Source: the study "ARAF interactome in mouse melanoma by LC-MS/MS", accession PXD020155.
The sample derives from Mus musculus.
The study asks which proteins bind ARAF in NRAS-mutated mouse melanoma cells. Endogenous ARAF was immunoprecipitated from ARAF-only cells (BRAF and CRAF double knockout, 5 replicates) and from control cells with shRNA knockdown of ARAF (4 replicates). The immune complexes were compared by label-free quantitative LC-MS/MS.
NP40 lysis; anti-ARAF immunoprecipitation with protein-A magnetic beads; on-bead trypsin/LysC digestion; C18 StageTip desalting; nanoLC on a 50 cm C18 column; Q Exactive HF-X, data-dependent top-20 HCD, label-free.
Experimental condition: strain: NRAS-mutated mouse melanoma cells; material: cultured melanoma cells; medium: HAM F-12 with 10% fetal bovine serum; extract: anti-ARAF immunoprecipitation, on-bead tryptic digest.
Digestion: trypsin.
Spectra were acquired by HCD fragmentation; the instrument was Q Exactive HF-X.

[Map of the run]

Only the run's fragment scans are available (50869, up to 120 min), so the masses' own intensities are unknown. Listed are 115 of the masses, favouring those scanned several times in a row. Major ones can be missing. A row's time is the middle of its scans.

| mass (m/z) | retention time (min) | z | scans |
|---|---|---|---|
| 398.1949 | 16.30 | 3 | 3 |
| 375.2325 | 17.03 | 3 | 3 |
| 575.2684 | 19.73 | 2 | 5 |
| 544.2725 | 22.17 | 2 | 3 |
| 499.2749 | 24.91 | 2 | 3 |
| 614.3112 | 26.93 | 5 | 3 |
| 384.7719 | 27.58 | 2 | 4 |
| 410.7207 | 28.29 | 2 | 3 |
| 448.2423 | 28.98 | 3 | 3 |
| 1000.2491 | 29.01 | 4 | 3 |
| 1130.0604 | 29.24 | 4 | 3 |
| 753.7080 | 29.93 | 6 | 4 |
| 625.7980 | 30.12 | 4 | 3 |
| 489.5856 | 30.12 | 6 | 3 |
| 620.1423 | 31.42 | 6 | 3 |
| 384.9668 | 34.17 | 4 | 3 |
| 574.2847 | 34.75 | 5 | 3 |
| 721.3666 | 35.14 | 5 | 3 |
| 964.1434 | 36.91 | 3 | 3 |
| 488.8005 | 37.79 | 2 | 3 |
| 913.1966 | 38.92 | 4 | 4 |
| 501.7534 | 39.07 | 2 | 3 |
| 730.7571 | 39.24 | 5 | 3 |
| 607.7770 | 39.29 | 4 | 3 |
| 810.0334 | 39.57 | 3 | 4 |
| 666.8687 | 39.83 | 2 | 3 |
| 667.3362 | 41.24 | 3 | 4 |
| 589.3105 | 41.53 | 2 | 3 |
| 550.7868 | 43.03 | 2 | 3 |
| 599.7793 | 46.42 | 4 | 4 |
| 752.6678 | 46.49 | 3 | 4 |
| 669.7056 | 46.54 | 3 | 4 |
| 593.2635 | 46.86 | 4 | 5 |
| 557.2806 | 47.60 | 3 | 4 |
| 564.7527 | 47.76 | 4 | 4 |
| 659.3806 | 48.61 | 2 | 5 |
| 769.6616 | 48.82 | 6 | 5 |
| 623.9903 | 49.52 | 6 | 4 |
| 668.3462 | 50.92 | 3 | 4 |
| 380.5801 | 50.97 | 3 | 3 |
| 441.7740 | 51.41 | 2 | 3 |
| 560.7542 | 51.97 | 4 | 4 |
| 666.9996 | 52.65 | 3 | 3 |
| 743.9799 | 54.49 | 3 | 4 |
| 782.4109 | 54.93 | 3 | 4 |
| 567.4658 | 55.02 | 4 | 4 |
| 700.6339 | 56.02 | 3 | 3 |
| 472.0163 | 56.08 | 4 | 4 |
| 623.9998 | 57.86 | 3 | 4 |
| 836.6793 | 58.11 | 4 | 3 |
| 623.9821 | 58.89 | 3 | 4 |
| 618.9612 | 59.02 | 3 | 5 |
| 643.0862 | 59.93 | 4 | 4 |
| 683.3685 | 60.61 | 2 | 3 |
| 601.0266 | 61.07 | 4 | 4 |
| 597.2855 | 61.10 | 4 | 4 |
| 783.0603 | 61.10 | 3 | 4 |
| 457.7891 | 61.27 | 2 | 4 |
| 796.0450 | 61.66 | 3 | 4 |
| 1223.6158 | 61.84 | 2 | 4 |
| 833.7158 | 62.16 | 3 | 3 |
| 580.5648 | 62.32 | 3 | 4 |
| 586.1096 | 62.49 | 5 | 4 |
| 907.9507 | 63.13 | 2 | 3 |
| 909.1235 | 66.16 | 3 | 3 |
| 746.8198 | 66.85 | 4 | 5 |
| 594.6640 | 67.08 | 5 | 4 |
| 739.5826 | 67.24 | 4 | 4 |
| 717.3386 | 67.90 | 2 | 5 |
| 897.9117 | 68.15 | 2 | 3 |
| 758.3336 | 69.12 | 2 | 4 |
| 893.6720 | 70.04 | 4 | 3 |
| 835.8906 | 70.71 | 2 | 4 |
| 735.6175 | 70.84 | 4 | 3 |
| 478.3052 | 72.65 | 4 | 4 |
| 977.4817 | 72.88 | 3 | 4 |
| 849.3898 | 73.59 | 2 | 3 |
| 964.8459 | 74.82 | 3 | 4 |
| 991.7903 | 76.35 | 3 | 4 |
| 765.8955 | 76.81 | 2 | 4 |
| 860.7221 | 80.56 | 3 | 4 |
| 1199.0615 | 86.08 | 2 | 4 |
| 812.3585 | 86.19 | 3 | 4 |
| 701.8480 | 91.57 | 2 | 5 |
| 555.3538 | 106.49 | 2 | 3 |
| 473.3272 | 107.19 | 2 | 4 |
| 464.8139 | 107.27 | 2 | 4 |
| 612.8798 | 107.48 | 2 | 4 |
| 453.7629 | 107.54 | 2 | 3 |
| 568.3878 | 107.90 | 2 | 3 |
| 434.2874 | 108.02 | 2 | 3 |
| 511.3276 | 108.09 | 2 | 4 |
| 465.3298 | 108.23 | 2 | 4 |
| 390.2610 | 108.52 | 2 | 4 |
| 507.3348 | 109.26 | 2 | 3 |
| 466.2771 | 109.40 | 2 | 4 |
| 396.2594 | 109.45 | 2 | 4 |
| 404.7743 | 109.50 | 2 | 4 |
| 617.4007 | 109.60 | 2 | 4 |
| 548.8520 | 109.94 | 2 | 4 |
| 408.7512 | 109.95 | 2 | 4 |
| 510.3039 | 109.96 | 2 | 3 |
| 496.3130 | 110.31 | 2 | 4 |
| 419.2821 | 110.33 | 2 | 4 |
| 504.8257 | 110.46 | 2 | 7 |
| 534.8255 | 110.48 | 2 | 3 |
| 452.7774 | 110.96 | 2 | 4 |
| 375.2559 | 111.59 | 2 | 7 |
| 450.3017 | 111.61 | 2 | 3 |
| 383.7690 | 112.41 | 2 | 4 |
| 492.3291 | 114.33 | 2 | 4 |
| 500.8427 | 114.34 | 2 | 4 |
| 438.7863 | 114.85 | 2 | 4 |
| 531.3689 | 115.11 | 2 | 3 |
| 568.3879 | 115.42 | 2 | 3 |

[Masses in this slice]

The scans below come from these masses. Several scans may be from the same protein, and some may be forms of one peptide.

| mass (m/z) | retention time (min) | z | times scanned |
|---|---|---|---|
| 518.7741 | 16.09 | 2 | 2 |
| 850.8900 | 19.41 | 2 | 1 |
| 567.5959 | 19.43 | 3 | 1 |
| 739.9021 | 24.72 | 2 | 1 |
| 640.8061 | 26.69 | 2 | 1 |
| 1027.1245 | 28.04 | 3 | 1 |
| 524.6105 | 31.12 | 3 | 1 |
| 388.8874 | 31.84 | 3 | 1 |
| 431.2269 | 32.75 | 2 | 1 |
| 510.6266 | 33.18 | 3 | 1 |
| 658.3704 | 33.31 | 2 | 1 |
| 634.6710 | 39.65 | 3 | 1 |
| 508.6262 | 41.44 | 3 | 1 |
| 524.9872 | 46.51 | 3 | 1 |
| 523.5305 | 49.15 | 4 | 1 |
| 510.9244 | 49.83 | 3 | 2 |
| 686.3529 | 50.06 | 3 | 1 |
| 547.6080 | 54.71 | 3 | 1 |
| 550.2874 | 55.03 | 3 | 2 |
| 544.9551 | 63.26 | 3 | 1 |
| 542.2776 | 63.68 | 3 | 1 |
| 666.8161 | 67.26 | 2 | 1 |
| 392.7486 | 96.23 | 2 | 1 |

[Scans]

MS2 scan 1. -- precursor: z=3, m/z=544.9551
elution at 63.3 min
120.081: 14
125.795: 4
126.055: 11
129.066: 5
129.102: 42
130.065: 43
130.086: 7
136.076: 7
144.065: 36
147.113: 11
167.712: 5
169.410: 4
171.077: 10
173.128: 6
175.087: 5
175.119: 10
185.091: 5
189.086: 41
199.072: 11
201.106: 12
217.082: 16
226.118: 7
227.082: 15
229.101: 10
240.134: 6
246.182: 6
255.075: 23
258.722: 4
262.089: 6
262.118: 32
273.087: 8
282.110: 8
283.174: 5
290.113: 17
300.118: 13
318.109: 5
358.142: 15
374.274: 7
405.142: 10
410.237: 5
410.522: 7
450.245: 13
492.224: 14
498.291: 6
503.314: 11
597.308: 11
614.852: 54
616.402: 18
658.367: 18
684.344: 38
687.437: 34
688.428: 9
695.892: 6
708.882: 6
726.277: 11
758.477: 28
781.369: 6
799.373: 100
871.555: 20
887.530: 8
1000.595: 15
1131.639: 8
Top hit: DTTSPMELAALEKVK 0.99
Source protein: Phosphofurin acidic cluster sorting protein 1 (Pacs1, Q8K212)
Fragment matches:
120.081: 14 <n/a>
125.795: 4 <n/a>
126.055: 11 <n/a>
129.066: 5 <n/a>
129.102: 42 <y1-H2O+>
130.065: 43 <n/a>
130.086: 7 <y1-NH3+>
136.076: 7 <n/a>
144.065: 36 <n/a>
147.113: 11 <y1+>
167.712: 5 <n/a>
169.410: 4 <n/a>
171.077: 10 <n/a>
173.128: 6 <n/a>
175.087: 5 <n/a>
175.119: 10 <n/a>
185.091: 5 <n/a>
189.086: 41 <a2+>
199.072: 11 <b2-H2O+>
201.106: 12 <n/a>
217.082: 16 <b2+>
226.118: 7 <n/a>
227.082: 15 <n/a>
229.101: 10 <n/a>
240.134: 6 <n/a>
246.182: 6 <y2+>
255.075: 23 <n/a>
258.722: 4 <n/a>
262.089: 6 <n/a>
262.118: 32 <n/a>
273.087: 8 <n/a>
282.110: 8 <n/a>
283.174: 5 <n/a>
290.113: 17 <n/a>
300.118: 13 <b3-H2O+>
318.109: 5 <n/a>
358.142: 15 <internal PME>
374.274: 7 <y3+>
405.142: 10 <n/a>
410.237: 5 <n/a>
410.522: 7 <n/a>
450.245: 13 <n/a>
492.224: 14 <n/a>
498.291: 6 <n/a>
503.314: 11 <y4+>
597.308: 11 <n/a>
614.852: 54 <y11++>
616.402: 18 <y5+>
658.367: 18 <y12++>
684.344: 38 <n/a>
687.437: 34 <y6+>
688.428: 9 <n/a>
695.892: 6 <n/a>
708.882: 6 <y13++>
726.277: 11 <n/a>
758.477: 28 <y7+>
781.369: 6 <n/a>
799.373: 100 <n/a>
871.555: 20 <y8+>
887.530: 8 <n/a>
1000.595: 15 <y9+>
1131.639: 8 <y10+>

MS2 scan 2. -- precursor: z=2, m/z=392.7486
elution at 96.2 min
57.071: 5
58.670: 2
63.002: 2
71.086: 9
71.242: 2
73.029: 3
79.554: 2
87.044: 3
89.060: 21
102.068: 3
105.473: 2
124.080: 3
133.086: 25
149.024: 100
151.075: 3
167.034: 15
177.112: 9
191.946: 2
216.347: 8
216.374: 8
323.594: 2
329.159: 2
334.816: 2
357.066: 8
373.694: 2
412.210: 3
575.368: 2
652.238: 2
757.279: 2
Top hit: unassigned

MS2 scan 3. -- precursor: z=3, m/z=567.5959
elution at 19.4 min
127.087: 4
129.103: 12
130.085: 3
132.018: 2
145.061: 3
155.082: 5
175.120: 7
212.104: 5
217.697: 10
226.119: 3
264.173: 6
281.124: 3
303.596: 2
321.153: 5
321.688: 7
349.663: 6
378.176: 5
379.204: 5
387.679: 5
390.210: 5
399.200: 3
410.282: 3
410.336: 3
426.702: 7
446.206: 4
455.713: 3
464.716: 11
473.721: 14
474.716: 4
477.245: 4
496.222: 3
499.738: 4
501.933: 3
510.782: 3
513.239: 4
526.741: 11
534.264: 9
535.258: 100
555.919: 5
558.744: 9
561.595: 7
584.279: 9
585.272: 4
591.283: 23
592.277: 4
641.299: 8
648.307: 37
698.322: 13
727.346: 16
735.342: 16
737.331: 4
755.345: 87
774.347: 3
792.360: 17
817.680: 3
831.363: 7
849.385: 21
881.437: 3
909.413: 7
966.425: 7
Top hit: [Acetyl]-AERGGAGGGPGGSGGGSSQR 0.99
Source protein: Phosphofurin acidic cluster sorting protein 1 (Pacs1, Q8K212)
Fragment matches:
127.087: 4 <internal GP-CO>
129.103: 12 <n/a>
130.085: 3 <n/a>
132.018: 2 <n/a>
145.061: 3 <internal GS>
155.082: 5 <internal GP>
175.120: 7 <y1+>
212.104: 5 <internal GGP>
217.697: 10 <n/a>
226.119: 3 <n/a>
264.173: 6 <n/a>
281.124: 3 <n/a>
303.596: 2 <n/a>
321.153: 5 <b7++>
321.688: 7 <n/a>
349.663: 6 <b8++>
378.176: 5 <b9++>
379.204: 5 <n/a>
387.679: 5 <y9-H2O++>
390.210: 5 <y3+>
399.200: 3 <b3+>
410.282: 3 <n/a>
410.336: 3 <n/a>
426.702: 7 <b10++>
446.206: 4 <b11-H2O++>
455.713: 3 <n/a>
464.716: 11 <y11-H2O++>
473.721: 14 <y11++>
474.716: 4 <b12-H2O++>
477.245: 4 <y4+>
496.222: 3 <b5-NH3+>
499.738: 4 <n/a>
501.933: 3 <n/a>
510.782: 3 <n/a>
513.239: 4 <b5+>
526.741: 11 <n/a>
534.264: 9 <y5+>
535.258: 100 <n/a>
555.919: 5 <n/a>
558.744: 9 <n/a>
561.595: 7 <p-H2O+++>
584.279: 9 <b6+>
585.272: 4 <n/a>
591.283: 23 <y6+>
592.277: 4 <n/a>
641.299: 8 <b7+>
648.307: 37 <y7+>
698.322: 13 <b8+>
727.346: 16 <a9+>
735.342: 16 <y8+>
737.331: 4 <b9-H2O+>
755.345: 87 <b9+>
774.347: 3 <y9-H2O+>
792.360: 17 <y9+>
817.680: 3 <n/a>
831.363: 7 <y10-H2O+>
849.385: 21 <y10+>
881.437: 3 <n/a>
909.413: 7 <b11+>
966.425: 7 <b12+>

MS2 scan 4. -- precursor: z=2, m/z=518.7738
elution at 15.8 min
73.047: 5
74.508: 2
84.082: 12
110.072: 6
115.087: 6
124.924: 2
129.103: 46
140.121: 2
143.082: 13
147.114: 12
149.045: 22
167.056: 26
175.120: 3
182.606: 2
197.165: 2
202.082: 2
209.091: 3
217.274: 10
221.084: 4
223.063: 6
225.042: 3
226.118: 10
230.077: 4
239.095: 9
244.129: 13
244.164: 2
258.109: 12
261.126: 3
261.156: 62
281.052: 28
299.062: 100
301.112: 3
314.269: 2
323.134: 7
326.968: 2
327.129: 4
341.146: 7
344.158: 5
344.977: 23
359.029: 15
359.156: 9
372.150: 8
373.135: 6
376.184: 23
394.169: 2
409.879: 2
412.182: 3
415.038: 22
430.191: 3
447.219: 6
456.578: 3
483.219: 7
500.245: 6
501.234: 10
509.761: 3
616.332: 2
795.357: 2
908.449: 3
Top hit: not identified

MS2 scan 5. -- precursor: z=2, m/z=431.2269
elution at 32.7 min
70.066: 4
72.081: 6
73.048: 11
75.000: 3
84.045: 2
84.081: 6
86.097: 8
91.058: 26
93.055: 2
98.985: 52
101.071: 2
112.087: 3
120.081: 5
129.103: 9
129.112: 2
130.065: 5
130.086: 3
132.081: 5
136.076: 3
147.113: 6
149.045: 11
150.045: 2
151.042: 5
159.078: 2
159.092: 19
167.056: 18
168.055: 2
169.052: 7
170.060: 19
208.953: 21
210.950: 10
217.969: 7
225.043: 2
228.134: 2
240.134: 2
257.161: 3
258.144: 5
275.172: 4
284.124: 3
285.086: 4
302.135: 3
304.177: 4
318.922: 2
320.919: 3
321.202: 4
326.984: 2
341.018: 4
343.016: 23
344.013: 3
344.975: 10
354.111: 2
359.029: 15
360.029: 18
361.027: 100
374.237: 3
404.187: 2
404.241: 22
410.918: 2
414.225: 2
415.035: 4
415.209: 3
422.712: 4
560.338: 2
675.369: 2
Top hit: WDSVVQK 0.90
Source protein: U3 small nucleolar RNA-associated protein 14 homolog A (Utp14a, Q640M1)
Fragment matches:
70.066: 4 <n/a>
72.081: 6 <immonium V>
73.048: 11 <n/a>
75.000: 3 <n/a>
84.045: 2 <immonium Q-NH3>
84.081: 6 <immonium K-NH3>
86.097: 8 <n/a>
91.058: 26 <n/a>
93.055: 2 <n/a>
98.985: 52 <n/a>
101.071: 2 <immonium Q>
112.087: 3 <n/a>
120.081: 5 <n/a>
129.103: 9 <y1-H2O+>
129.112: 2 <n/a>
130.065: 5 <n/a>
130.086: 3 <y1-NH3+>
132.081: 5 <n/a>
136.076: 3 <n/a>
147.113: 6 <y1+>
149.045: 11 <n/a>
150.045: 2 <n/a>
151.042: 5 <n/a>
159.078: 2 <n/a>
159.092: 19 <immonium W>
167.056: 18 <n/a>
168.055: 2 <n/a>
169.052: 7 <n/a>
170.060: 19 <n/a>
208.953: 21 <n/a>
210.950: 10 <n/a>
217.969: 7 <n/a>
225.043: 2 <n/a>
228.134: 2 <n/a>
240.134: 2 <n/a>
257.161: 3 <y2-H2O+>
258.144: 5 <y2-NH3+>
275.172: 4 <y2+>
284.124: 3 <n/a>
285.086: 4 <n/a>
302.135: 3 <n/a>
304.177: 4 <n/a>
318.922: 2 <n/a>
320.919: 3 <n/a>
321.202: 4 <n/a>
326.984: 2 <n/a>
341.018: 4 <n/a>
343.016: 23 <n/a>
344.013: 3 <n/a>
344.975: 10 <n/a>
354.111: 2 <n/a>
359.029: 15 <n/a>
360.029: 18 <n/a>
361.027: 100 <n/a>
374.237: 3 <y3+>
404.187: 2 <n/a>
404.241: 22 <n/a>
410.918: 2 <n/a>
414.225: 2 <n/a>
415.035: 4 <n/a>
415.209: 3 <n/a>
422.712: 4 <p-NH3++>
560.338: 2 <y5+>
675.369: 2 <y6+>

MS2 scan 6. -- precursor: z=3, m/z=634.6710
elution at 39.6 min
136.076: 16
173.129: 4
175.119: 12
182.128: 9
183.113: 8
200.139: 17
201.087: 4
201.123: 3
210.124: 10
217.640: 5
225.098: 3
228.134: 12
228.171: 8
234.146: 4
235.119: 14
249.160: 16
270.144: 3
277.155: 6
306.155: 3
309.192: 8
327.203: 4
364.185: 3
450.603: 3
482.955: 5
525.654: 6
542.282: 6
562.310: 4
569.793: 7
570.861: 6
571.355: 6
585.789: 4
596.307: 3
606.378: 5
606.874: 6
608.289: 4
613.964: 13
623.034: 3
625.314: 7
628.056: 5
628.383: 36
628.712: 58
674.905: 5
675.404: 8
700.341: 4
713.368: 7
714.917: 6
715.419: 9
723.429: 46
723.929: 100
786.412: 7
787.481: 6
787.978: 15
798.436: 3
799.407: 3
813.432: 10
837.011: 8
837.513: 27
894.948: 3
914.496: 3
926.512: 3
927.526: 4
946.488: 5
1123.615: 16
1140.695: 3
Top hit: IYSLSSQPIDHEGIKSK 0.90
Source protein: Phosphofurin acidic cluster sorting protein 1 (Pacs1, Q8K212)
Fragment matches:
136.076: 16 <immonium Y>
173.129: 4 <n/a>
175.119: 12 <n/a>
182.128: 9 <n/a>
183.113: 8 <n/a>
200.139: 17 <n/a>
201.087: 4 <n/a>
201.123: 3 <n/a>
210.124: 10 <n/a>
217.640: 5 <n/a>
225.098: 3 <n/a>
228.134: 12 <n/a>
228.171: 8 <n/a>
234.146: 4 <y2+>
235.119: 14 <n/a>
249.160: 16 <a2+>
270.144: 3 <n/a>
277.155: 6 <b2+>
306.155: 3 <n/a>
309.192: 8 <n/a>
327.203: 4 <n/a>
364.185: 3 <b3+>
450.603: 3 <n/a>
482.955: 5 <n/a>
525.654: 6 <n/a>
542.282: 6 <n/a>
562.310: 4 <y10++>
569.793: 7 <n/a>
570.861: 6 <n/a>
571.355: 6 <n/a>
585.789: 4 <n/a>
596.307: 3 <n/a>
606.378: 5 <n/a>
606.874: 6 <n/a>
608.289: 4 <n/a>
613.964: 13 <n/a>
623.034: 3 <n/a>
625.314: 7 <n/a>
628.056: 5 <n/a>
628.383: 36 <n/a>
628.712: 58 <n/a>
674.905: 5 <n/a>
675.404: 8 <n/a>
700.341: 4 <n/a>
713.368: 7 <y13++>
714.917: 6 <n/a>
715.419: 9 <n/a>
723.429: 46 <n/a>
723.929: 100 <n/a>
786.412: 7 <n/a>
787.481: 6 <n/a>
787.978: 15 <n/a>
798.436: 3 <n/a>
799.407: 3 <n/a>
813.432: 10 <y15++>
837.011: 8 <n/a>
837.513: 27 <n/a>
894.948: 3 <n/a>
914.496: 3 <n/a>
926.512: 3 <n/a>
927.526: 4 <n/a>
946.488: 5 <n/a>
1123.615: 16 <y10+>
1140.695: 3 <n/a>

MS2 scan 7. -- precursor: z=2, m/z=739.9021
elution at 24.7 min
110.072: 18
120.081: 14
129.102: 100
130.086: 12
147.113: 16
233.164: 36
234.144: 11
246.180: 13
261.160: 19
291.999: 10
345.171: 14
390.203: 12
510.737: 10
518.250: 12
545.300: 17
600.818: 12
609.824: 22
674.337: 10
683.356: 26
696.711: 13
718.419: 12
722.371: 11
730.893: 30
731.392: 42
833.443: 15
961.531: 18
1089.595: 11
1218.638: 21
Top hit: IFEQKDRLSQSK 0.99
Source protein: Eukaryotic translation initiation factor 3 subunit B (Eif3b, Q8JZQ9)
Fragment matches:
110.072: 18 <n/a>
120.081: 14 <immonium F>
129.102: 100 <y1-H2O+>
130.086: 12 <y1-NH3+>
147.113: 16 <y1+>
233.164: 36 <a2+>
234.144: 11 <y2+>
246.180: 13 <n/a>
261.160: 19 <b2+>
291.999: 10 <n/a>
345.171: 14 <y3-NH3+>
390.203: 12 <b3+>
510.737: 10 <n/a>
518.250: 12 <n/a>
545.300: 17 <y9++>
600.818: 12 <y10-H2O++>
609.824: 22 <y10++>
674.337: 10 <n/a>
683.356: 26 <y11++>
696.711: 13 <n/a>
718.419: 12 <y6+>
722.371: 11 <n/a>
730.893: 30 <p-H2O++>
731.392: 42 <p-NH3++>
833.443: 15 <y7+>
961.531: 18 <y8+>
1089.595: 11 <y9+>
1218.638: 21 <y10+>

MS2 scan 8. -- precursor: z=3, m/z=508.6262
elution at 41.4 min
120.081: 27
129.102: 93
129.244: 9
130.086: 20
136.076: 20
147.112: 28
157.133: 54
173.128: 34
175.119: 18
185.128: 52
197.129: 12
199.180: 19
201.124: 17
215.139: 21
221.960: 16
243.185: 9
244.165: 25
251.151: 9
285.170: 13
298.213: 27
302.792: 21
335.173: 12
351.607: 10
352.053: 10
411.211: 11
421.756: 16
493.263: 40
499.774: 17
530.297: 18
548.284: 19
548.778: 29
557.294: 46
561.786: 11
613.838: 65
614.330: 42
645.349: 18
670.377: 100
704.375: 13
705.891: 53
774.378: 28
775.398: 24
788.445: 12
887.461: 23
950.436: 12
Top hit: LALIQPSRDQVQR 0.99
Source protein: Phosphoserine phosphatase (Psph, Q99LS3)
Fragment matches:
120.081: 27 <n/a>
129.102: 93 <n/a>
129.244: 9 <n/a>
130.086: 20 <n/a>
136.076: 20 <n/a>
147.112: 28 <n/a>
157.133: 54 <a2+>
173.128: 34 <n/a>
175.119: 18 <y1+>
185.128: 52 <b2+>
197.129: 12 <n/a>
199.180: 19 <n/a>
201.124: 17 <n/a>
215.139: 21 <n/a>
221.960: 16 <n/a>
243.185: 9 <n/a>
244.165: 25 <n/a>
251.151: 9 <n/a>
285.170: 13 <n/a>
298.213: 27 <b3+>
302.792: 21 <n/a>
335.173: 12 <n/a>
351.607: 10 <n/a>
352.053: 10 <n/a>
411.211: 11 <n/a>
421.756: 16 <n/a>
493.263: 40 <y8++>
499.774: 17 <n/a>
530.297: 18 <y4+>
548.284: 19 <y9-H2O++>
548.778: 29 <y9-NH3++>
557.294: 46 <y9++>
561.786: 11 <n/a>
613.838: 65 <y10++>
614.330: 42 <n/a>
645.349: 18 <n/a>
670.377: 100 <y11++>
704.375: 13 <n/a>
705.891: 53 <y12++>
774.378: 28 <n/a>
775.398: 24 <n/a>
788.445: 12 <n/a>
887.461: 23 <n/a>
950.436: 12 <n/a>

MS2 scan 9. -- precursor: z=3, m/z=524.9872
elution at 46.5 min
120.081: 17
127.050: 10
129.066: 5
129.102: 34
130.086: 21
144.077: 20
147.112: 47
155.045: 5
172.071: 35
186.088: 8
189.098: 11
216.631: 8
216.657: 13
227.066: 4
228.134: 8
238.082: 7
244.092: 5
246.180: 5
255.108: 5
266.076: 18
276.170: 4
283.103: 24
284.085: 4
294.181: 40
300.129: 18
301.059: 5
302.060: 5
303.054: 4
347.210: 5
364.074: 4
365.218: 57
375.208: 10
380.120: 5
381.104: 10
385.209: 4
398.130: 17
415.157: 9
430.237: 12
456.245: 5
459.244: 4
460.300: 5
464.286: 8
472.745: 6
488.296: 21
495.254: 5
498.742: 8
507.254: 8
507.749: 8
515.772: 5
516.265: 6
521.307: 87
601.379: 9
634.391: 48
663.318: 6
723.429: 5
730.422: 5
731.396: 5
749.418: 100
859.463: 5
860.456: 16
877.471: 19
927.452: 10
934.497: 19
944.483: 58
Top hit: RAFLIEEQKIVVK 0.99
Source protein: Large ribosomal subunit protein eL34 (Rpl34, Q9D1R9)
Fragment matches:
120.081: 17 <immonium F>
127.050: 10 <n/a>
129.066: 5 <n/a>
129.102: 34 <y1-H2O+>
130.086: 21 <y1-NH3+>
144.077: 20 <n/a>
147.112: 47 <y1+>
155.045: 5 <n/a>
172.071: 35 <n/a>
186.088: 8 <n/a>
189.098: 11 <n/a>
216.631: 8 <n/a>
216.657: 13 <n/a>
227.066: 4 <n/a>
228.134: 8 <n/a>
238.082: 7 <n/a>
244.092: 5 <n/a>
246.180: 5 <y2+>
255.108: 5 <n/a>
266.076: 18 <n/a>
276.170: 4 <n/a>
283.103: 24 <n/a>
284.085: 4 <n/a>
294.181: 40 <n/a>
300.129: 18 <n/a>
301.059: 5 <n/a>
302.060: 5 <n/a>
303.054: 4 <n/a>
347.210: 5 <n/a>
364.074: 4 <n/a>
365.218: 57 <n/a>
375.208: 10 <b3+>
380.120: 5 <n/a>
381.104: 10 <n/a>
385.209: 4 <n/a>
398.130: 17 <n/a>
415.157: 9 <n/a>
430.237: 12 <b7++>
456.245: 5 <n/a>
459.244: 4 <n/a>
460.300: 5 <a4+>
464.286: 8 <n/a>
472.745: 6 <n/a>
488.296: 21 <b4+>
495.254: 5 <n/a>
498.742: 8 <n/a>
507.254: 8 <n/a>
507.749: 8 <n/a>
515.772: 5 <n/a>
516.265: 6 <n/a>
521.307: 87 <n/a>
601.379: 9 <b5+>
634.391: 48 <n/a>
663.318: 6 <n/a>
723.429: 5 <n/a>
730.422: 5 <b6+>
731.396: 5 <n/a>
749.418: 100 <n/a>
859.463: 5 <b7+>
860.456: 16 <n/a>
877.471: 19 <n/a>
927.452: 10 <n/a>
934.497: 19 <n/a>
944.483: 58 <n/a>
Likely co-fragmented peptide: NGQDLGVAFK/2 at m/z 524.77, with 172.071 (b2+), 294.181 (y2+), 300.129 (b3+), 365.218 (y3+), 415.157 (b4+), 464.286 (y4+), 521.307 (y5+), 634.391 (y6+), 749.418 (y7+), 877.471 (y8+), 934.497 (y9+)

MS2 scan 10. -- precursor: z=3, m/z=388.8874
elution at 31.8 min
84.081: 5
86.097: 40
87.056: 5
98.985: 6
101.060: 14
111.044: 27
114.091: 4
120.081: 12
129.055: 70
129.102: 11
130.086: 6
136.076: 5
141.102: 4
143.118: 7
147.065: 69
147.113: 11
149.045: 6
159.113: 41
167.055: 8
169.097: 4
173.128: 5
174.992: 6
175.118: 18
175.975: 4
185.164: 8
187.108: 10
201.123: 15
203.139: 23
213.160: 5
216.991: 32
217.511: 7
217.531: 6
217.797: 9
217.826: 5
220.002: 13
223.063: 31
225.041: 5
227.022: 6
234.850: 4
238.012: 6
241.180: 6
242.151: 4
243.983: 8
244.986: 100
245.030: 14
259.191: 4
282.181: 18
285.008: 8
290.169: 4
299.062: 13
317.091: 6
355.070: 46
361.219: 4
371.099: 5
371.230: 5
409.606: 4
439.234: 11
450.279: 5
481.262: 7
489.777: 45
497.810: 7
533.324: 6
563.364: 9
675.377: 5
Top hit: SVFRSVQVSR 0.85
Source protein: Phosphofurin acidic cluster sorting protein 1 (Pacs1, Q8K212)
Fragment matches:
84.081: 5 <n/a>
86.097: 40 <n/a>
87.056: 5 <n/a>
98.985: 6 <n/a>
101.060: 14 <n/a>
111.044: 27 <n/a>
114.091: 4 <n/a>
120.081: 12 <immonium F>
129.055: 70 <n/a>
129.102: 11 <n/a>
130.086: 6 <n/a>
136.076: 5 <n/a>
141.102: 4 <n/a>
143.118: 7 <n/a>
147.065: 69 <n/a>
147.113: 11 <n/a>
149.045: 6 <n/a>
159.113: 41 <a2+>
167.055: 8 <n/a>
169.097: 4 <b2-H2O+>
173.128: 5 <n/a>
174.992: 6 <n/a>
175.118: 18 <y1+>
175.975: 4 <n/a>
185.164: 8 <n/a>
187.108: 10 <b2+>
201.123: 15 <n/a>
203.139: 23 <n/a>
213.160: 5 <n/a>
216.991: 32 <n/a>
217.511: 7 <n/a>
217.531: 6 <n/a>
217.797: 9 <n/a>
217.826: 5 <n/a>
220.002: 13 <n/a>
223.063: 31 <n/a>
225.041: 5 <n/a>
227.022: 6 <n/a>
234.850: 4 <n/a>
238.012: 6 <n/a>
241.180: 6 <n/a>
242.151: 4 <n/a>
243.983: 8 <n/a>
244.986: 100 <n/a>
245.030: 14 <n/a>
259.191: 4 <n/a>
282.181: 18 <n/a>
285.008: 8 <n/a>
290.169: 4 <n/a>
299.062: 13 <n/a>
317.091: 6 <n/a>
355.070: 46 <n/a>
361.219: 4 <y3+>
371.099: 5 <n/a>
371.230: 5 <n/a>
409.606: 4 <n/a>
439.234: 11 <n/a>
450.279: 5 <n/a>
481.262: 7 <y8-NH3++>
489.777: 45 <y8++>
497.810: 7 <n/a>
533.324: 6 <n/a>
563.364: 9 <n/a>
675.377: 5 <y6+>

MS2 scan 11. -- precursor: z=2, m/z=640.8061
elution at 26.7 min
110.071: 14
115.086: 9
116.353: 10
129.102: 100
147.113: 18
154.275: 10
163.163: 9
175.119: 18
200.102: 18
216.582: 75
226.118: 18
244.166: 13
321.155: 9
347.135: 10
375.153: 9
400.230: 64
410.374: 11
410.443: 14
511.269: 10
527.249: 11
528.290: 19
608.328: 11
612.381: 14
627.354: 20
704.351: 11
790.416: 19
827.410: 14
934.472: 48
Top hit: AAGM[Oxidation]GSYVQPQR 0.99
Source protein: Zinc finger protein 593 (Znf593, Q9DB42)
Fragment matches:
110.071: 14 <n/a>
115.086: 9 <a2+>
116.353: 10 <n/a>
129.102: 100 <n/a>
147.113: 18 <n/a>
154.275: 10 <n/a>
163.163: 9 <n/a>
175.119: 18 <y1+>
200.102: 18 <b3+>
216.582: 75 <n/a>
226.118: 18 <n/a>
244.166: 13 <n/a>
321.155: 9 <n/a>
347.135: 10 <b4+>
375.153: 9 <n/a>
400.230: 64 <y3+>
410.374: 11 <n/a>
410.443: 14 <n/a>
511.269: 10 <y4-NH3+>
527.249: 11 <n/a>
528.290: 19 <y4+>
608.328: 11 <n/a>
612.381: 14 <n/a>
627.354: 20 <y5+>
704.351: 11 <n/a>
790.416: 19 <y6+>
827.410: 14 <n/a>
934.472: 48 <y8+>

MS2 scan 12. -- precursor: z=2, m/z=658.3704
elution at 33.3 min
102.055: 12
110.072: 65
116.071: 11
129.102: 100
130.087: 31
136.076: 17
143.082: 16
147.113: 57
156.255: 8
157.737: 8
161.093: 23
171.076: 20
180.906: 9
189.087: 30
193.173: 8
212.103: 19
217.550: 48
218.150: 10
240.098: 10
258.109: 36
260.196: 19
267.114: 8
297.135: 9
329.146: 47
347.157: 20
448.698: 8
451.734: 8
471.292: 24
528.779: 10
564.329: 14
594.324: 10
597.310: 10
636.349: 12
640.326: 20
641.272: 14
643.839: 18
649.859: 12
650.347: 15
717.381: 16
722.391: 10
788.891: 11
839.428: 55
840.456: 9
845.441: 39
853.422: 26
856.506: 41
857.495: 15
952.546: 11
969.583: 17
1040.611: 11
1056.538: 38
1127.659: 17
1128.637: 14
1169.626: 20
Top hit: STSAITRQPNIK 0.99
Source protein: Phosphofurin acidic cluster sorting protein 1 (Pacs1, Q8K212)
Fragment matches:
102.055: 12 <n/a>
110.072: 65 <n/a>
116.071: 11 <n/a>
129.102: 100 <y1-H2O+>
130.087: 31 <y1-NH3+>
136.076: 17 <n/a>
143.082: 16 <n/a>
147.113: 57 <y1+>
156.255: 8 <n/a>
157.737: 8 <n/a>
161.093: 23 <a2+>
171.076: 20 <b2-H2O+>
180.906: 9 <n/a>
189.087: 30 <b2+>
193.173: 8 <n/a>
212.103: 19 <internal PN>
217.550: 48 <n/a>
218.150: 10 <n/a>
240.098: 10 <n/a>
258.109: 36 <b3-H2O+>
260.196: 19 <y2+>
267.114: 8 <n/a>
297.135: 9 <n/a>
329.146: 47 <b4-H2O+>
347.157: 20 <b4+>
448.698: 8 <n/a>
451.734: 8 <n/a>
471.292: 24 <y4+>
528.779: 10 <b10++>
564.329: 14 <y10++>
594.324: 10 <n/a>
597.310: 10 <n/a>
636.349: 12 <n/a>
640.326: 20 <n/a>
641.272: 14 <n/a>
643.839: 18 <n/a>
649.859: 12 <p-NH3++>
650.347: 15 <n/a>
717.381: 16 <b7+>
722.391: 10 <n/a>
788.891: 11 <n/a>
839.428: 55 <n/a>
840.456: 9 <n/a>
845.441: 39 <b8+>
853.422: 26 <n/a>
856.506: 41 <y7+>
857.495: 15 <n/a>
952.546: 11 <y8-NH3+>
969.583: 17 <y8+>
1040.611: 11 <y9+>
1056.538: 38 <b10+>
1127.659: 17 <y10+>
1128.637: 14 <n/a>
1169.626: 20 <b11+>

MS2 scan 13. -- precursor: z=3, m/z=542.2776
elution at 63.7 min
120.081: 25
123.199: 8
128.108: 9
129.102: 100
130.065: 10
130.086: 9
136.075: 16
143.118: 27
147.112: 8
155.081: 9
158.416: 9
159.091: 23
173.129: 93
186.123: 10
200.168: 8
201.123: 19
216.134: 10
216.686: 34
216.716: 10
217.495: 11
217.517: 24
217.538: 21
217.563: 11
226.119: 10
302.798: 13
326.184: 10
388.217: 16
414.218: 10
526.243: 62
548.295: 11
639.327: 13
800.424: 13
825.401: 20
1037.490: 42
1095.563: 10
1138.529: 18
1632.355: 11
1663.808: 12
Top hit: SLASKTPDWLGYMR 0.90
Source protein: Phosphofurin acidic cluster sorting protein 1 (Pacs1, Q8K212)
Fragment matches:
120.081: 25 <n/a>
123.199: 8 <n/a>
128.108: 9 <n/a>
129.102: 100 <n/a>
130.065: 10 <n/a>
130.086: 9 <n/a>
136.075: 16 <immonium Y>
143.118: 27 <n/a>
147.112: 8 <n/a>
155.081: 9 <n/a>
158.416: 9 <n/a>
159.091: 23 <immonium W>
173.129: 93 <a2+>
186.123: 10 <n/a>
200.168: 8 <n/a>
201.123: 19 <b2+>
216.134: 10 <internal SK>
216.686: 34 <n/a>
216.716: 10 <n/a>
217.495: 11 <n/a>
217.517: 24 <n/a>
217.538: 21 <n/a>
217.563: 11 <n/a>
226.119: 10 <n/a>
302.798: 13 <n/a>
326.184: 10 <n/a>
388.217: 16 <internal ASKT>
414.218: 10 <n/a>
526.243: 62 <y4+>
548.295: 11 <n/a>
639.327: 13 <y5+>
800.424: 13 <b8+>
825.401: 20 <y6+>
1037.490: 42 <y8+>
1095.563: 10 <n/a>
1138.529: 18 <y9+>
1632.355: 11 <n/a>
1663.808: 12 <n/a>

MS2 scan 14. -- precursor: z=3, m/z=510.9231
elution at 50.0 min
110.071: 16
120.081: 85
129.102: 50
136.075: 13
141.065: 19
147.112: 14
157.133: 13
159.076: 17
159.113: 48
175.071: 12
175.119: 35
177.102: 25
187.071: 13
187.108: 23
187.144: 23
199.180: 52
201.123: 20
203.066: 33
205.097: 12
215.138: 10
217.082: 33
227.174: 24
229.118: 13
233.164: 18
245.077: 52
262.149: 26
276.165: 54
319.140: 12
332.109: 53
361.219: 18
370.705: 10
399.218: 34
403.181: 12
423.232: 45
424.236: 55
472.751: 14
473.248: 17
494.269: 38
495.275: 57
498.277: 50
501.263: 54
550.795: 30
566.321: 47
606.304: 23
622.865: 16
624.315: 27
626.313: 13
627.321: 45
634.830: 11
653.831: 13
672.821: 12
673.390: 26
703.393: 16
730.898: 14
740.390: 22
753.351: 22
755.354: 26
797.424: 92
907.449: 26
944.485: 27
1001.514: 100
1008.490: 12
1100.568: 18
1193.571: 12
Top hit: VSDEVGFGLEHVSR 0.99
Source protein: Phosphofurin acidic cluster sorting protein 1 (Pacs1, Q8K212)
Fragment matches:
110.071: 16 <immonium H>
120.081: 85 <immonium F>
129.102: 50 <n/a>
136.075: 13 <n/a>
141.065: 19 <n/a>
147.112: 14 <n/a>
157.133: 13 <n/a>
159.076: 17 <n/a>
159.113: 48 <a2+>
175.071: 12 <internal SD-CO>
175.119: 35 <y1+>
177.102: 25 <internal GF-CO>
187.071: 13 <n/a>
187.108: 23 <b2+>
187.144: 23 <n/a>
199.180: 52 <n/a>
201.123: 20 <internal EV-CO>
203.066: 33 <internal SD>
205.097: 12 <internal GF>
215.138: 10 <n/a>
217.082: 33 <internal DE-CO>
227.174: 24 <n/a>
229.118: 13 <internal EV>
233.164: 18 <n/a>
245.077: 52 <internal DE>
262.149: 26 <y2+>
276.165: 54 <n/a>
319.140: 12 <n/a>
332.109: 53 <internal SDE>
361.219: 18 <y3+>
370.705: 10 <y6++>
399.218: 34 <y7++>
403.181: 12 <n/a>
423.232: 45 <n/a>
424.236: 55 <n/a>
472.751: 14 <y8++>
473.248: 17 <n/a>
494.269: 38 <n/a>
495.275: 57 <n/a>
498.277: 50 <y4+>
501.263: 54 <y9++>
550.795: 30 <y10++>
566.321: 47 <n/a>
606.304: 23 <y11-H2O++>
622.865: 16 <n/a>
624.315: 27 <n/a>
626.313: 13 <n/a>
627.321: 45 <y5+>
634.830: 11 <n/a>
653.831: 13 <n/a>
672.821: 12 <y12++>
673.390: 26 <n/a>
703.393: 16 <n/a>
730.898: 14 <n/a>
740.390: 22 <n/a>
753.351: 22 <n/a>
755.354: 26 <n/a>
797.424: 92 <y7+>
907.449: 26 <n/a>
944.485: 27 <y8+>
1001.514: 100 <y9+>
1008.490: 12 <n/a>
1100.568: 18 <y10+>
1193.571: 12 <n/a>

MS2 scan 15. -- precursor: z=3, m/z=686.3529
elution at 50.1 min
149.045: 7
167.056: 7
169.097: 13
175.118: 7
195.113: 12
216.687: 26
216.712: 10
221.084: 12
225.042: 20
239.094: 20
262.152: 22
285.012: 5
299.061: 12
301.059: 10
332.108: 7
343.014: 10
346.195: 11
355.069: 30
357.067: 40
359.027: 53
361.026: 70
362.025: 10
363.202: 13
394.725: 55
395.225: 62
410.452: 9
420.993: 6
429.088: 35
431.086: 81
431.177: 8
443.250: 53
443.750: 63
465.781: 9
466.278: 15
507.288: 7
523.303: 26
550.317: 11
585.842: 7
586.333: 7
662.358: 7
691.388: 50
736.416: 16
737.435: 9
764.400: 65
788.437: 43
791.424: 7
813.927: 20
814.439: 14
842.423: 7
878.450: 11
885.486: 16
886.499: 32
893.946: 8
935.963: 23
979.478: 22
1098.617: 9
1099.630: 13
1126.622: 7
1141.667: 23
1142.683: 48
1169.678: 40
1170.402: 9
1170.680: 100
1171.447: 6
Against scan 14, this peptide measures about 526.29 Da heavier. Shared peaks include that scan's y1+. Shifted by that mass, divided by the ion's charge: scan 14's y2+ to 788.437 (y6+ here), y7++ to 662.358 (y11++ here), y9++ to 764.400 (y13++ here), y10++ to 813.927 (y14++ here), y12++ to 935.963 (y16++ here).
Top hit: VSDEVGFGLEHVSREQIR 0.90
Source protein: Phosphofurin acidic cluster sorting protein 1 (Pacs1, Q8K212)
Fragment matches:
149.045: 7 <n/a>
167.056: 7 <n/a>
169.097: 13 <b2-H2O+>
175.118: 7 <y1+>
195.113: 12 <n/a>
216.687: 26 <n/a>
216.712: 10 <n/a>
221.084: 12 <n/a>
225.042: 20 <n/a>
239.094: 20 <n/a>
262.152: 22 <n/a>
285.012: 5 <n/a>
299.061: 12 <n/a>
301.059: 10 <n/a>
332.108: 7 <n/a>
343.014: 10 <n/a>
346.195: 11 <n/a>
355.069: 30 <n/a>
357.067: 40 <n/a>
359.027: 53 <n/a>
361.026: 70 <n/a>
362.025: 10 <n/a>
363.202: 13 <n/a>
394.725: 55 <y6++>
395.225: 62 <n/a>
410.452: 9 <n/a>
420.993: 6 <n/a>
429.088: 35 <n/a>
431.086: 81 <n/a>
431.177: 8 <b4+>
443.250: 53 <n/a>
443.750: 63 <n/a>
465.781: 9 <n/a>
466.278: 15 <n/a>
507.288: 7 <n/a>
523.303: 26 <n/a>
550.317: 11 <n/a>
585.842: 7 <n/a>
586.333: 7 <n/a>
662.358: 7 <y11++>
691.388: 50 <n/a>
736.416: 16 <n/a>
737.435: 9 <n/a>
764.400: 65 <y13++>
788.437: 43 <y6+>
791.424: 7 <n/a>
813.927: 20 <y14++>
814.439: 14 <n/a>
842.423: 7 <n/a>
878.450: 11 <y15++>
885.486: 16 <n/a>
886.499: 32 <n/a>
893.946: 8 <n/a>
935.963: 23 <y16++>
979.478: 22 <y17++>
1098.617: 9 <n/a>
1099.630: 13 <n/a>
1126.622: 7 <n/a>
1141.667: 23 <n/a>
1142.683: 48 <n/a>
1169.678: 40 <n/a>
1170.402: 9 <n/a>
1170.680: 100 <n/a>
1171.447: 6 <n/a>

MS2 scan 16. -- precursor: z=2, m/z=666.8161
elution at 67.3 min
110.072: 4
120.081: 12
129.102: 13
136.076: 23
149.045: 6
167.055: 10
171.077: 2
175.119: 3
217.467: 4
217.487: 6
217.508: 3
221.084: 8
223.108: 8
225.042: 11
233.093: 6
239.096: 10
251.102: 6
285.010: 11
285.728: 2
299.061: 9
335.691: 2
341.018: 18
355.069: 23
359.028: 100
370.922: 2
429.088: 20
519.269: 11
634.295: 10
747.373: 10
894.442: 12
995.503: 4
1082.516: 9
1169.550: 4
Top hit: YSSTFLDSAWR 0.99
Source protein: Phosphofurin acidic cluster sorting protein 1 (Pacs1, Q8K212)
Fragment matches:
110.072: 4 <n/a>
120.081: 12 <immonium F>
129.102: 13 <n/a>
136.076: 23 <immonium Y>
149.045: 6 <n/a>
167.055: 10 <n/a>
171.077: 2 <n/a>
175.119: 3 <y1+>
217.467: 4 <n/a>
217.487: 6 <n/a>
217.508: 3 <n/a>
221.084: 8 <n/a>
223.108: 8 <a2+>
225.042: 11 <n/a>
233.093: 6 <b2-H2O+>
239.096: 10 <n/a>
251.102: 6 <b2+>
285.010: 11 <n/a>
285.728: 2 <n/a>
299.061: 9 <n/a>
335.691: 2 <n/a>
341.018: 18 <n/a>
355.069: 23 <n/a>
359.028: 100 <n/a>
370.922: 2 <n/a>
429.088: 20 <n/a>
519.269: 11 <y4+>
634.295: 10 <y5+>
747.373: 10 <y6+>
894.442: 12 <y7+>
995.503: 4 <y8+>
1082.516: 9 <y9+>
1169.550: 4 <y10+>

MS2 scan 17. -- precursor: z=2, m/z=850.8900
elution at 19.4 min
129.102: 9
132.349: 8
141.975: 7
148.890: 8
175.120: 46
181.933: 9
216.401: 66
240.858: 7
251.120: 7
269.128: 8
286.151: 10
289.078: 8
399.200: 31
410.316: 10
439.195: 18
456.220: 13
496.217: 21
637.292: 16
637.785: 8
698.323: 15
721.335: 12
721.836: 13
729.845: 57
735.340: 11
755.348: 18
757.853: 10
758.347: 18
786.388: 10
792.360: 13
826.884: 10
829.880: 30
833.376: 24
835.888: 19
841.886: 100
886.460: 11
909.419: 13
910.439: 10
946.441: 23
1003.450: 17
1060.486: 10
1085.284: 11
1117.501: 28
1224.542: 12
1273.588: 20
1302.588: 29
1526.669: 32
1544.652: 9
Same neutral mass as scan 3, in a different charge state and at about the same time. The peaks in common include that scan's b3+, b8+, b9+, b11+, y1+, y8+ and y9+.
Top hit: [Acetyl]-AERGGAGGGPGGSGGGSSQR 0.99
Source protein: Phosphofurin acidic cluster sorting protein 1 (Pacs1, Q8K212)
Fragment matches:
129.102: 9 <n/a>
132.349: 8 <n/a>
141.975: 7 <n/a>
148.890: 8 <n/a>
175.120: 46 <y1+>
181.933: 9 <n/a>
216.401: 66 <n/a>
240.858: 7 <n/a>
251.120: 7 <n/a>
269.128: 8 <internal GGGP>
286.151: 10 <y2-NH3+>
289.078: 8 <n/a>
399.200: 31 <b3+>
410.316: 10 <n/a>
439.195: 18 <b4-NH3+>
456.220: 13 <b4+>
496.217: 21 <b5-NH3+>
637.292: 16 <n/a>
637.785: 8 <n/a>
698.323: 15 <b8+>
721.335: 12 <y18-NH3++>
721.836: 13 <y18-NH3++ isotope>
729.845: 57 <y18++>
735.340: 11 <y8+>
755.348: 18 <b9+>
757.853: 10 <n/a>
758.347: 18 <n/a>
786.388: 10 <n/a>
792.360: 13 <y9+>
826.884: 10 <n/a>
829.880: 30 <n/a>
833.376: 24 <n/a>
835.888: 19 <n/a>
841.886: 100 <p-H2O++>
886.460: 11 <n/a>
909.419: 13 <b11+>
910.439: 10 <n/a>
946.441: 23 <y11+>
1003.450: 17 <y12+>
1060.486: 10 <y13+>
1085.284: 11 <n/a>
1117.501: 28 <y14+>
1224.542: 12 <b16+>
1273.588: 20 <n/a>
1302.588: 29 <y17+>
1526.669: 32 <b19+>
1544.652: 9 <n/a>

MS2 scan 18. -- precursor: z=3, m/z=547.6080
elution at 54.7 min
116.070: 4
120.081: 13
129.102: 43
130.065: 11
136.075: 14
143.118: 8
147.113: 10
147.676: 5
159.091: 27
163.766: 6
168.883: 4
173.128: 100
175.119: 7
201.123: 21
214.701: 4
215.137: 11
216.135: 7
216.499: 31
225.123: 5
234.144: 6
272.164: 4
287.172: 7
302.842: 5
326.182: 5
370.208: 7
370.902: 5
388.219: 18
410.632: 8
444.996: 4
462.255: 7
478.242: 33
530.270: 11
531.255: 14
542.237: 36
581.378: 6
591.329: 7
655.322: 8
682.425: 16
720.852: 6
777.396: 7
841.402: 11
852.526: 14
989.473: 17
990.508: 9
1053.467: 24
Against scan 13, this peptide measures about 15.99 Da heavier. Recurring here: that scan's b2+. Moved by the same mass: that scan's y4+ to 542.237, y5+ to 655.322, y6+ to 841.402, y8+ to 1053.467.
Top hit: SLASKTPDWLGYM[Oxidation]R 0.99
Source protein: Phosphofurin acidic cluster sorting protein 1 (Pacs1, Q8K212)
Fragment matches:
116.070: 4 <n/a>
120.081: 13 <n/a>
129.102: 43 <n/a>
130.065: 11 <n/a>
136.075: 14 <immonium Y>
143.118: 8 <n/a>
147.113: 10 <n/a>
147.676: 5 <n/a>
159.091: 27 <immonium W>
163.766: 6 <n/a>
168.883: 4 <n/a>
173.128: 100 <a2+>
175.119: 7 <y1+>
201.123: 21 <b2+>
214.701: 4 <n/a>
215.137: 11 <n/a>
216.135: 7 <internal SK>
216.499: 31 <n/a>
225.123: 5 <n/a>
234.144: 6 <n/a>
272.164: 4 <b3+>
287.172: 7 <internal ASK>
302.842: 5 <n/a>
326.182: 5 <n/a>
370.208: 7 <n/a>
370.902: 5 <n/a>
388.219: 18 <internal ASKT>
410.632: 8 <n/a>
444.996: 4 <n/a>
462.255: 7 <n/a>
478.242: 33 <y4-CH4SO+>
530.270: 11 <n/a>
531.255: 14 <n/a>
542.237: 36 <y4+>
581.378: 6 <n/a>
591.329: 7 <n/a>
655.322: 8 <y5+>
682.425: 16 <n/a>
720.852: 6 <y12++>
777.396: 7 <y13++>
841.402: 11 <y6+>
852.526: 14 <n/a>
989.473: 17 <n/a>
990.508: 9 <n/a>
1053.467: 24 <y8+>

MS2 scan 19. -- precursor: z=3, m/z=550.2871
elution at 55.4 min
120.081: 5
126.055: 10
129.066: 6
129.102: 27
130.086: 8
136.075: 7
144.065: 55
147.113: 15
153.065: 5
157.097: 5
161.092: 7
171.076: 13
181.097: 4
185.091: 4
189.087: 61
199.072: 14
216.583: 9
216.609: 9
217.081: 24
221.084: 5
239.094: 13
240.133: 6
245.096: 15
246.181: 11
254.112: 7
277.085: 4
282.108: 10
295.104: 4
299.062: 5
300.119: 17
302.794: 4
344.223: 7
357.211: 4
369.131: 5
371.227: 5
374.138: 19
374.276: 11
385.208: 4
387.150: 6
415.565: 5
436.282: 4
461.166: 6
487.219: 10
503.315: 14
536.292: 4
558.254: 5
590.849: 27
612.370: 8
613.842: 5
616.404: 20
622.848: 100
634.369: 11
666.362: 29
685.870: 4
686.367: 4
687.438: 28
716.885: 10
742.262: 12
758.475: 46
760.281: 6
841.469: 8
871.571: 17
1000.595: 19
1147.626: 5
Against scan 1, this peptide measures about 16.00 Da heavier. Shared peaks include that scan's y2+, y3+, y4+, y5+, y6+, y7+, y8+ and y9+. Shifted by that mass, divided by the ion's charge: scan 1's y10+ to 1147.626, y11++ to 622.848, y12++ to 666.362, y13++ to 716.885.
Top hit: DTTSPM[Oxidation]ELAALEKVK 0.99
Source protein: Phosphofurin acidic cluster sorting protein 1 (Pacs1, Q8K212)
Fragment matches:
120.081: 5 <n/a>
126.055: 10 <n/a>
129.066: 6 <n/a>
129.102: 27 <y1-H2O+>
130.086: 8 <y1-NH3+>
136.075: 7 <n/a>
144.065: 55 <n/a>
147.113: 15 <y1+>
153.065: 5 <n/a>
157.097: 5 <internal SP-CO>
161.092: 7 <n/a>
171.076: 13 <n/a>
181.097: 4 <n/a>
185.091: 4 <internal SP>
189.087: 61 <a2+>
199.072: 14 <b2-H2O+>
216.583: 9 <n/a>
216.609: 9 <n/a>
217.081: 24 <b2+>
221.084: 5 <n/a>
239.094: 13 <n/a>
240.133: 6 <n/a>
245.096: 15 <internal PM[Oxidation]>
246.181: 11 <y2+>
254.112: 7 <n/a>
277.085: 4 <internal M[Oxidation]E>
282.108: 10 <n/a>
295.104: 4 <n/a>
299.062: 5 <n/a>
300.119: 17 <b3-H2O+>
302.794: 4 <n/a>
344.223: 7 <y6++>
357.211: 4 <internal EKV>
369.131: 5 <n/a>
371.227: 5 <y7-NH3++>
374.138: 19 <internal PM[Oxidation]E>
374.276: 11 <y3+>
385.208: 4 <internal ELAA>
387.150: 6 <b4-H2O+>
415.565: 5 <n/a>
436.282: 4 <y8++>
461.166: 6 <internal SPM[Oxidation]E>
487.219: 10 <internal PM[Oxidation]EL>
503.315: 14 <y4+>
536.292: 4 <n/a>
558.254: 5 <internal PM[Oxidation]ELA>
590.849: 27 <y11-CH4SO++>
612.370: 8 <n/a>
613.842: 5 <y11-H2O++>
616.404: 20 <y5+>
622.848: 100 <y11++>
634.369: 11 <y12-CH4SO++>
666.362: 29 <y12++>
685.870: 4 <n/a>
686.367: 4 <n/a>
687.438: 28 <y6+>
716.885: 10 <y13++>
742.262: 12 <n/a>
758.475: 46 <y7+>
760.281: 6 <b7-H2O+>
841.469: 8 <n/a>
871.571: 17 <y8+>
1000.595: 19 <y9+>
1147.626: 5 <y10+>

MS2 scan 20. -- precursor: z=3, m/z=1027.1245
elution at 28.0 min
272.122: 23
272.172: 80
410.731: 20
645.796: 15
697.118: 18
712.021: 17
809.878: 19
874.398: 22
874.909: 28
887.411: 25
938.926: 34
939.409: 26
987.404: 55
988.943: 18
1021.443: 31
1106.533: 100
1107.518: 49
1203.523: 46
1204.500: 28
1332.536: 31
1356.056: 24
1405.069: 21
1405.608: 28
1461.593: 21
Top hit: AEAVGEQARGHPSAGAEEEGGSDGSAAEAEPR 0.90
Source protein: Eukaryotic translation initiation factor 3 subunit B (Eif3b, Q8JZQ9)
Fragment matches:
272.122: 23 <b3+>
272.172: 80 <y2+>
410.731: 20 <n/a>
645.796: 15 <b13++>
697.118: 18 <n/a>
712.021: 17 <n/a>
809.878: 19 <b17++>
874.398: 22 <b18++>
874.909: 28 <n/a>
887.411: 25 <y9+>
938.926: 34 <b19++>
939.409: 26 <n/a>
987.404: 55 <y21++>
988.943: 18 <n/a>
1021.443: 31 <p-NH3+++>
1106.533: 100 <b11+>
1107.518: 49 <n/a>
1203.523: 46 <y13+>
1204.500: 28 <b26++>
1332.536: 31 <y14+>
1356.056: 24 <n/a>
1405.069: 21 <n/a>
1405.608: 28 <n/a>
1461.593: 21 <y15+>

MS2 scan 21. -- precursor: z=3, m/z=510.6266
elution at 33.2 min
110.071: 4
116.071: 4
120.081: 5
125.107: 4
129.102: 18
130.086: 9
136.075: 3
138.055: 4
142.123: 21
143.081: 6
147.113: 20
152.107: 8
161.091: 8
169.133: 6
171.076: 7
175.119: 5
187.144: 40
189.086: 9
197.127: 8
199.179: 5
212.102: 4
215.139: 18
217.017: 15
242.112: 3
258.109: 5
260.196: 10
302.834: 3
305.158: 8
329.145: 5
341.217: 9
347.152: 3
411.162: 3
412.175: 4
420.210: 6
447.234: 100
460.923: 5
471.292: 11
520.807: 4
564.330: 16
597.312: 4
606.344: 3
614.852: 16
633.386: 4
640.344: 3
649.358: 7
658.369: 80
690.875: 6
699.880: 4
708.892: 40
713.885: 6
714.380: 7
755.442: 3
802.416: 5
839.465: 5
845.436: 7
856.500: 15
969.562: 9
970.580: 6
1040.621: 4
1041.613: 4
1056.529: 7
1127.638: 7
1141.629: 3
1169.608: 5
Against scan 12, this peptide measures about 214.13 Da heavier. The peaks in common include that scan's y1+, y2+, y4+, y7+, y9+ and y10++.
Top hit: LTSTSAITRQPNIK 0.99
Source protein: Phosphofurin acidic cluster sorting protein 1 (Pacs1, Q8K212)
Fragment matches:
110.071: 4 <n/a>
116.071: 4 <n/a>
120.081: 5 <n/a>
125.107: 4 <n/a>
129.102: 18 <y1-H2O+>
130.086: 9 <y1-NH3+>
136.075: 3 <n/a>
138.055: 4 <n/a>
142.123: 21 <n/a>
143.081: 6 <n/a>
147.113: 20 <y1+>
152.107: 8 <n/a>
161.091: 8 <internal TS-CO>
169.133: 6 <n/a>
171.076: 7 <internal TS-H2O>
175.119: 5 <n/a>
187.144: 40 <a2+>
189.086: 9 <internal TS>
197.127: 8 <b2-H2O+>
199.179: 5 <n/a>
212.102: 4 <internal PN>
215.139: 18 <b2+>
217.017: 15 <n/a>
242.112: 3 <n/a>
258.109: 5 <n/a>
260.196: 10 <y2+>
302.834: 3 <n/a>
305.158: 8 <n/a>
329.145: 5 <n/a>
341.217: 9 <n/a>
347.152: 3 <n/a>
411.162: 3 <n/a>
412.175: 4 <n/a>
420.210: 6 <n/a>
447.234: 100 <n/a>
460.923: 5 <n/a>
471.292: 11 <y4+>
520.807: 4 <y9++>
564.330: 16 <y10++>
597.312: 4 <n/a>
606.344: 3 <y11-NH3++>
614.852: 16 <y11++>
633.386: 4 <n/a>
640.344: 3 <n/a>
649.358: 7 <y12-H2O++>
658.369: 80 <y12++>
690.875: 6 <n/a>
699.880: 4 <y13-H2O++>
708.892: 40 <y13++>
713.885: 6 <n/a>
714.380: 7 <n/a>
755.442: 3 <n/a>
802.416: 5 <n/a>
839.465: 5 <y7-NH3+>
845.436: 7 <n/a>
856.500: 15 <y7+>
969.562: 9 <n/a>
970.580: 6 <n/a>
1040.621: 4 <y9+>
1041.613: 4 <n/a>
1056.529: 7 <n/a>
1127.638: 7 <n/a>
1141.629: 3 <n/a>
1169.608: 5 <n/a>

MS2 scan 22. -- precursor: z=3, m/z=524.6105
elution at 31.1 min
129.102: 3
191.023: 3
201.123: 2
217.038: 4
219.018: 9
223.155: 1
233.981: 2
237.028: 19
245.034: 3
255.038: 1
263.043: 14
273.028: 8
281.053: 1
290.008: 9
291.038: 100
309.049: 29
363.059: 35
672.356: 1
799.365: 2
Top hit: EVEQIHREVAFSK 0.60
Source protein: U3 small nucleolar RNA-associated protein 14 homolog A (Utp14a, Q640M1), if the peptide is right
Fragment matches:
129.102: 3 <y1-H2O+>
191.023: 3 <n/a>
201.123: 2 <a2+>
217.038: 4 <n/a>
219.018: 9 <n/a>
223.155: 1 <n/a>
233.981: 2 <n/a>
237.028: 19 <n/a>
245.034: 3 <n/a>
255.038: 1 <n/a>
263.043: 14 <n/a>
273.028: 8 <n/a>
281.053: 1 <n/a>
290.008: 9 <n/a>
291.038: 100 <n/a>
309.049: 29 <n/a>
363.059: 35 <n/a>
672.356: 1 <y11++>
799.365: 2 <n/a>

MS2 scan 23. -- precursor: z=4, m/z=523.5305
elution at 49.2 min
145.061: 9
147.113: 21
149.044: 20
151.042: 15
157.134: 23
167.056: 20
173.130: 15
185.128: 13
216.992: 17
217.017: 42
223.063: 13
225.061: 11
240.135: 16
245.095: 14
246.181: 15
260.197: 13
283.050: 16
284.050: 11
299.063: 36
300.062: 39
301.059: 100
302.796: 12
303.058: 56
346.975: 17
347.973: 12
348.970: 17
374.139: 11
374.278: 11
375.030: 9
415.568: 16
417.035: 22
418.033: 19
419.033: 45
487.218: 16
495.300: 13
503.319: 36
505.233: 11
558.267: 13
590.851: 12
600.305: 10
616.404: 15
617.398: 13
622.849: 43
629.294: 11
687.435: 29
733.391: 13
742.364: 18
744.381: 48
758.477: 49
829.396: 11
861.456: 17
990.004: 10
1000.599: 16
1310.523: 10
Compared with scan 19, the neutral mass is about 442.25 Da heavier. The peaks in common include that scan's y2+, y3+, y4+, y5+, y6+, y7+, y9+ and y11++.
Top hit: GSLGKDTTSPM[Oxidation]ELAALEKVK 0.99
Source protein: Phosphofurin acidic cluster sorting protein 1 (Pacs1, Q8K212)
Fragment matches:
145.061: 9 <b2+>
147.113: 21 <y1+>
149.044: 20 <n/a>
151.042: 15 <n/a>
157.134: 23 <n/a>
167.056: 20 <n/a>
173.130: 15 <n/a>
185.128: 13 <n/a>
216.992: 17 <n/a>
217.017: 42 <n/a>
223.063: 13 <n/a>
225.061: 11 <n/a>
240.135: 16 <b3-H2O+>
245.095: 14 <n/a>
246.181: 15 <y2+>
260.197: 13 <n/a>
283.050: 16 <n/a>
284.050: 11 <n/a>
299.063: 36 <n/a>
300.062: 39 <n/a>
301.059: 100 <n/a>
302.796: 12 <n/a>
303.058: 56 <n/a>
346.975: 17 <n/a>
347.973: 12 <n/a>
348.970: 17 <n/a>
374.139: 11 <internal PM[Oxidation]E>
374.278: 11 <y3+>
375.030: 9 <n/a>
415.568: 16 <y11+++>
417.035: 22 <n/a>
418.033: 19 <n/a>
419.033: 45 <n/a>
487.218: 16 <internal PM[Oxidation]EL>
495.300: 13 <n/a>
503.319: 36 <y4+>
505.233: 11 <n/a>
558.267: 13 <n/a>
590.851: 12 <y11-CH4SO++>
600.305: 10 <n/a>
616.404: 15 <y5+>
617.398: 13 <n/a>
622.849: 43 <y11++>
629.294: 11 <internal PM[Oxidation]ELAA>
687.435: 29 <y6+>
733.391: 13 <n/a>
742.364: 18 <b8-H2O+>
744.381: 48 <n/a>
758.477: 49 <y7+>
829.396: 11 <b9-H2O+>
861.456: 17 <n/a>
990.004: 10 <n/a>
1000.599: 16 <y9+>
1310.523: 10 <n/a>

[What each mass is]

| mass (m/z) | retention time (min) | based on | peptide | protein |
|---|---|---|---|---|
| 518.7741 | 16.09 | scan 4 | unlabelled | - |
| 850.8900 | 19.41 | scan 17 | [Acetyl]-AERGGAGGGPGGSGGGSSQR | Pacs1 |
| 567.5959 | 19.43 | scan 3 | [Acetyl]-AERGGAGGGPGGSGGGSSQR | Pacs1 |
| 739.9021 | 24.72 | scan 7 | IFEQKDRLSQSK | Eif3b |
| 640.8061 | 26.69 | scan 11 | AAGM[Oxidation]GSYVQPQR | Znf593 |
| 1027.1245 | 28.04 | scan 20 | AEAVGEQARGHPSAGAEEEGGSDGSAAEAEPR | Eif3b |
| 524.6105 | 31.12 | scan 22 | EVEQIHREVAFSK (uncertain) | Utp14a, if the peptide is right |
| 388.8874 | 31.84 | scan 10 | SVFRSVQVSR | Pacs1 |
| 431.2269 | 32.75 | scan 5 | WDSVVQK | Utp14a |
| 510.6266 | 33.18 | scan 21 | LTSTSAITRQPNIK | Pacs1 |
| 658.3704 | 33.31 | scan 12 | STSAITRQPNIK | Pacs1 |
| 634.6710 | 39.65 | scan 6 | IYSLSSQPIDHEGIKSK | Pacs1 |
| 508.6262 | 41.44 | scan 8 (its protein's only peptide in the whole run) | LALIQPSRDQVQR | Psph (rests on one peptide) |
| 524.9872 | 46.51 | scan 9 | RAFLIEEQKIVVK | Rpl34 |
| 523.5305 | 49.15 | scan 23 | GSLGKDTTSPM[Oxidation]ELAALEKVK | Pacs1 |
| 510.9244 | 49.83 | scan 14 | VSDEVGFGLEHVSR | Pacs1 |
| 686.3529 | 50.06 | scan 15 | VSDEVGFGLEHVSREQIR | Pacs1 |
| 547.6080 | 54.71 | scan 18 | SLASKTPDWLGYM[Oxidation]R | Pacs1 |
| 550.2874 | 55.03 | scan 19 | DTTSPM[Oxidation]ELAALEKVK | Pacs1 |
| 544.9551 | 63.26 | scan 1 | DTTSPMELAALEKVK | Pacs1 |
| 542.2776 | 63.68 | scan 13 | SLASKTPDWLGYMR | Pacs1 |
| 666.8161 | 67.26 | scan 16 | YSSTFLDSAWR | Pacs1 |
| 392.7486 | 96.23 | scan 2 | unlabelled | - |

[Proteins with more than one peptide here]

- Scans 1, 3, 6, 10, 12, 13, 14, 15, 16, 17, 18, 19, 21 and 23: 11 peptides of Phosphofurin acidic cluster sorting protein 1 (Pacs1, Q8K212). These scans cover residues 2-21, 248-264, 316-329, 341-358, 420-439, 643-656, 678-688 and 849-858 of its 961 residues.
- Scans 7 and 20: 2 peptides of Eukaryotic translation initiation factor 3 subunit B (Eif3b, Q8JZQ9). These scans cover residues 99-130 and 719-730 of its 803 residues.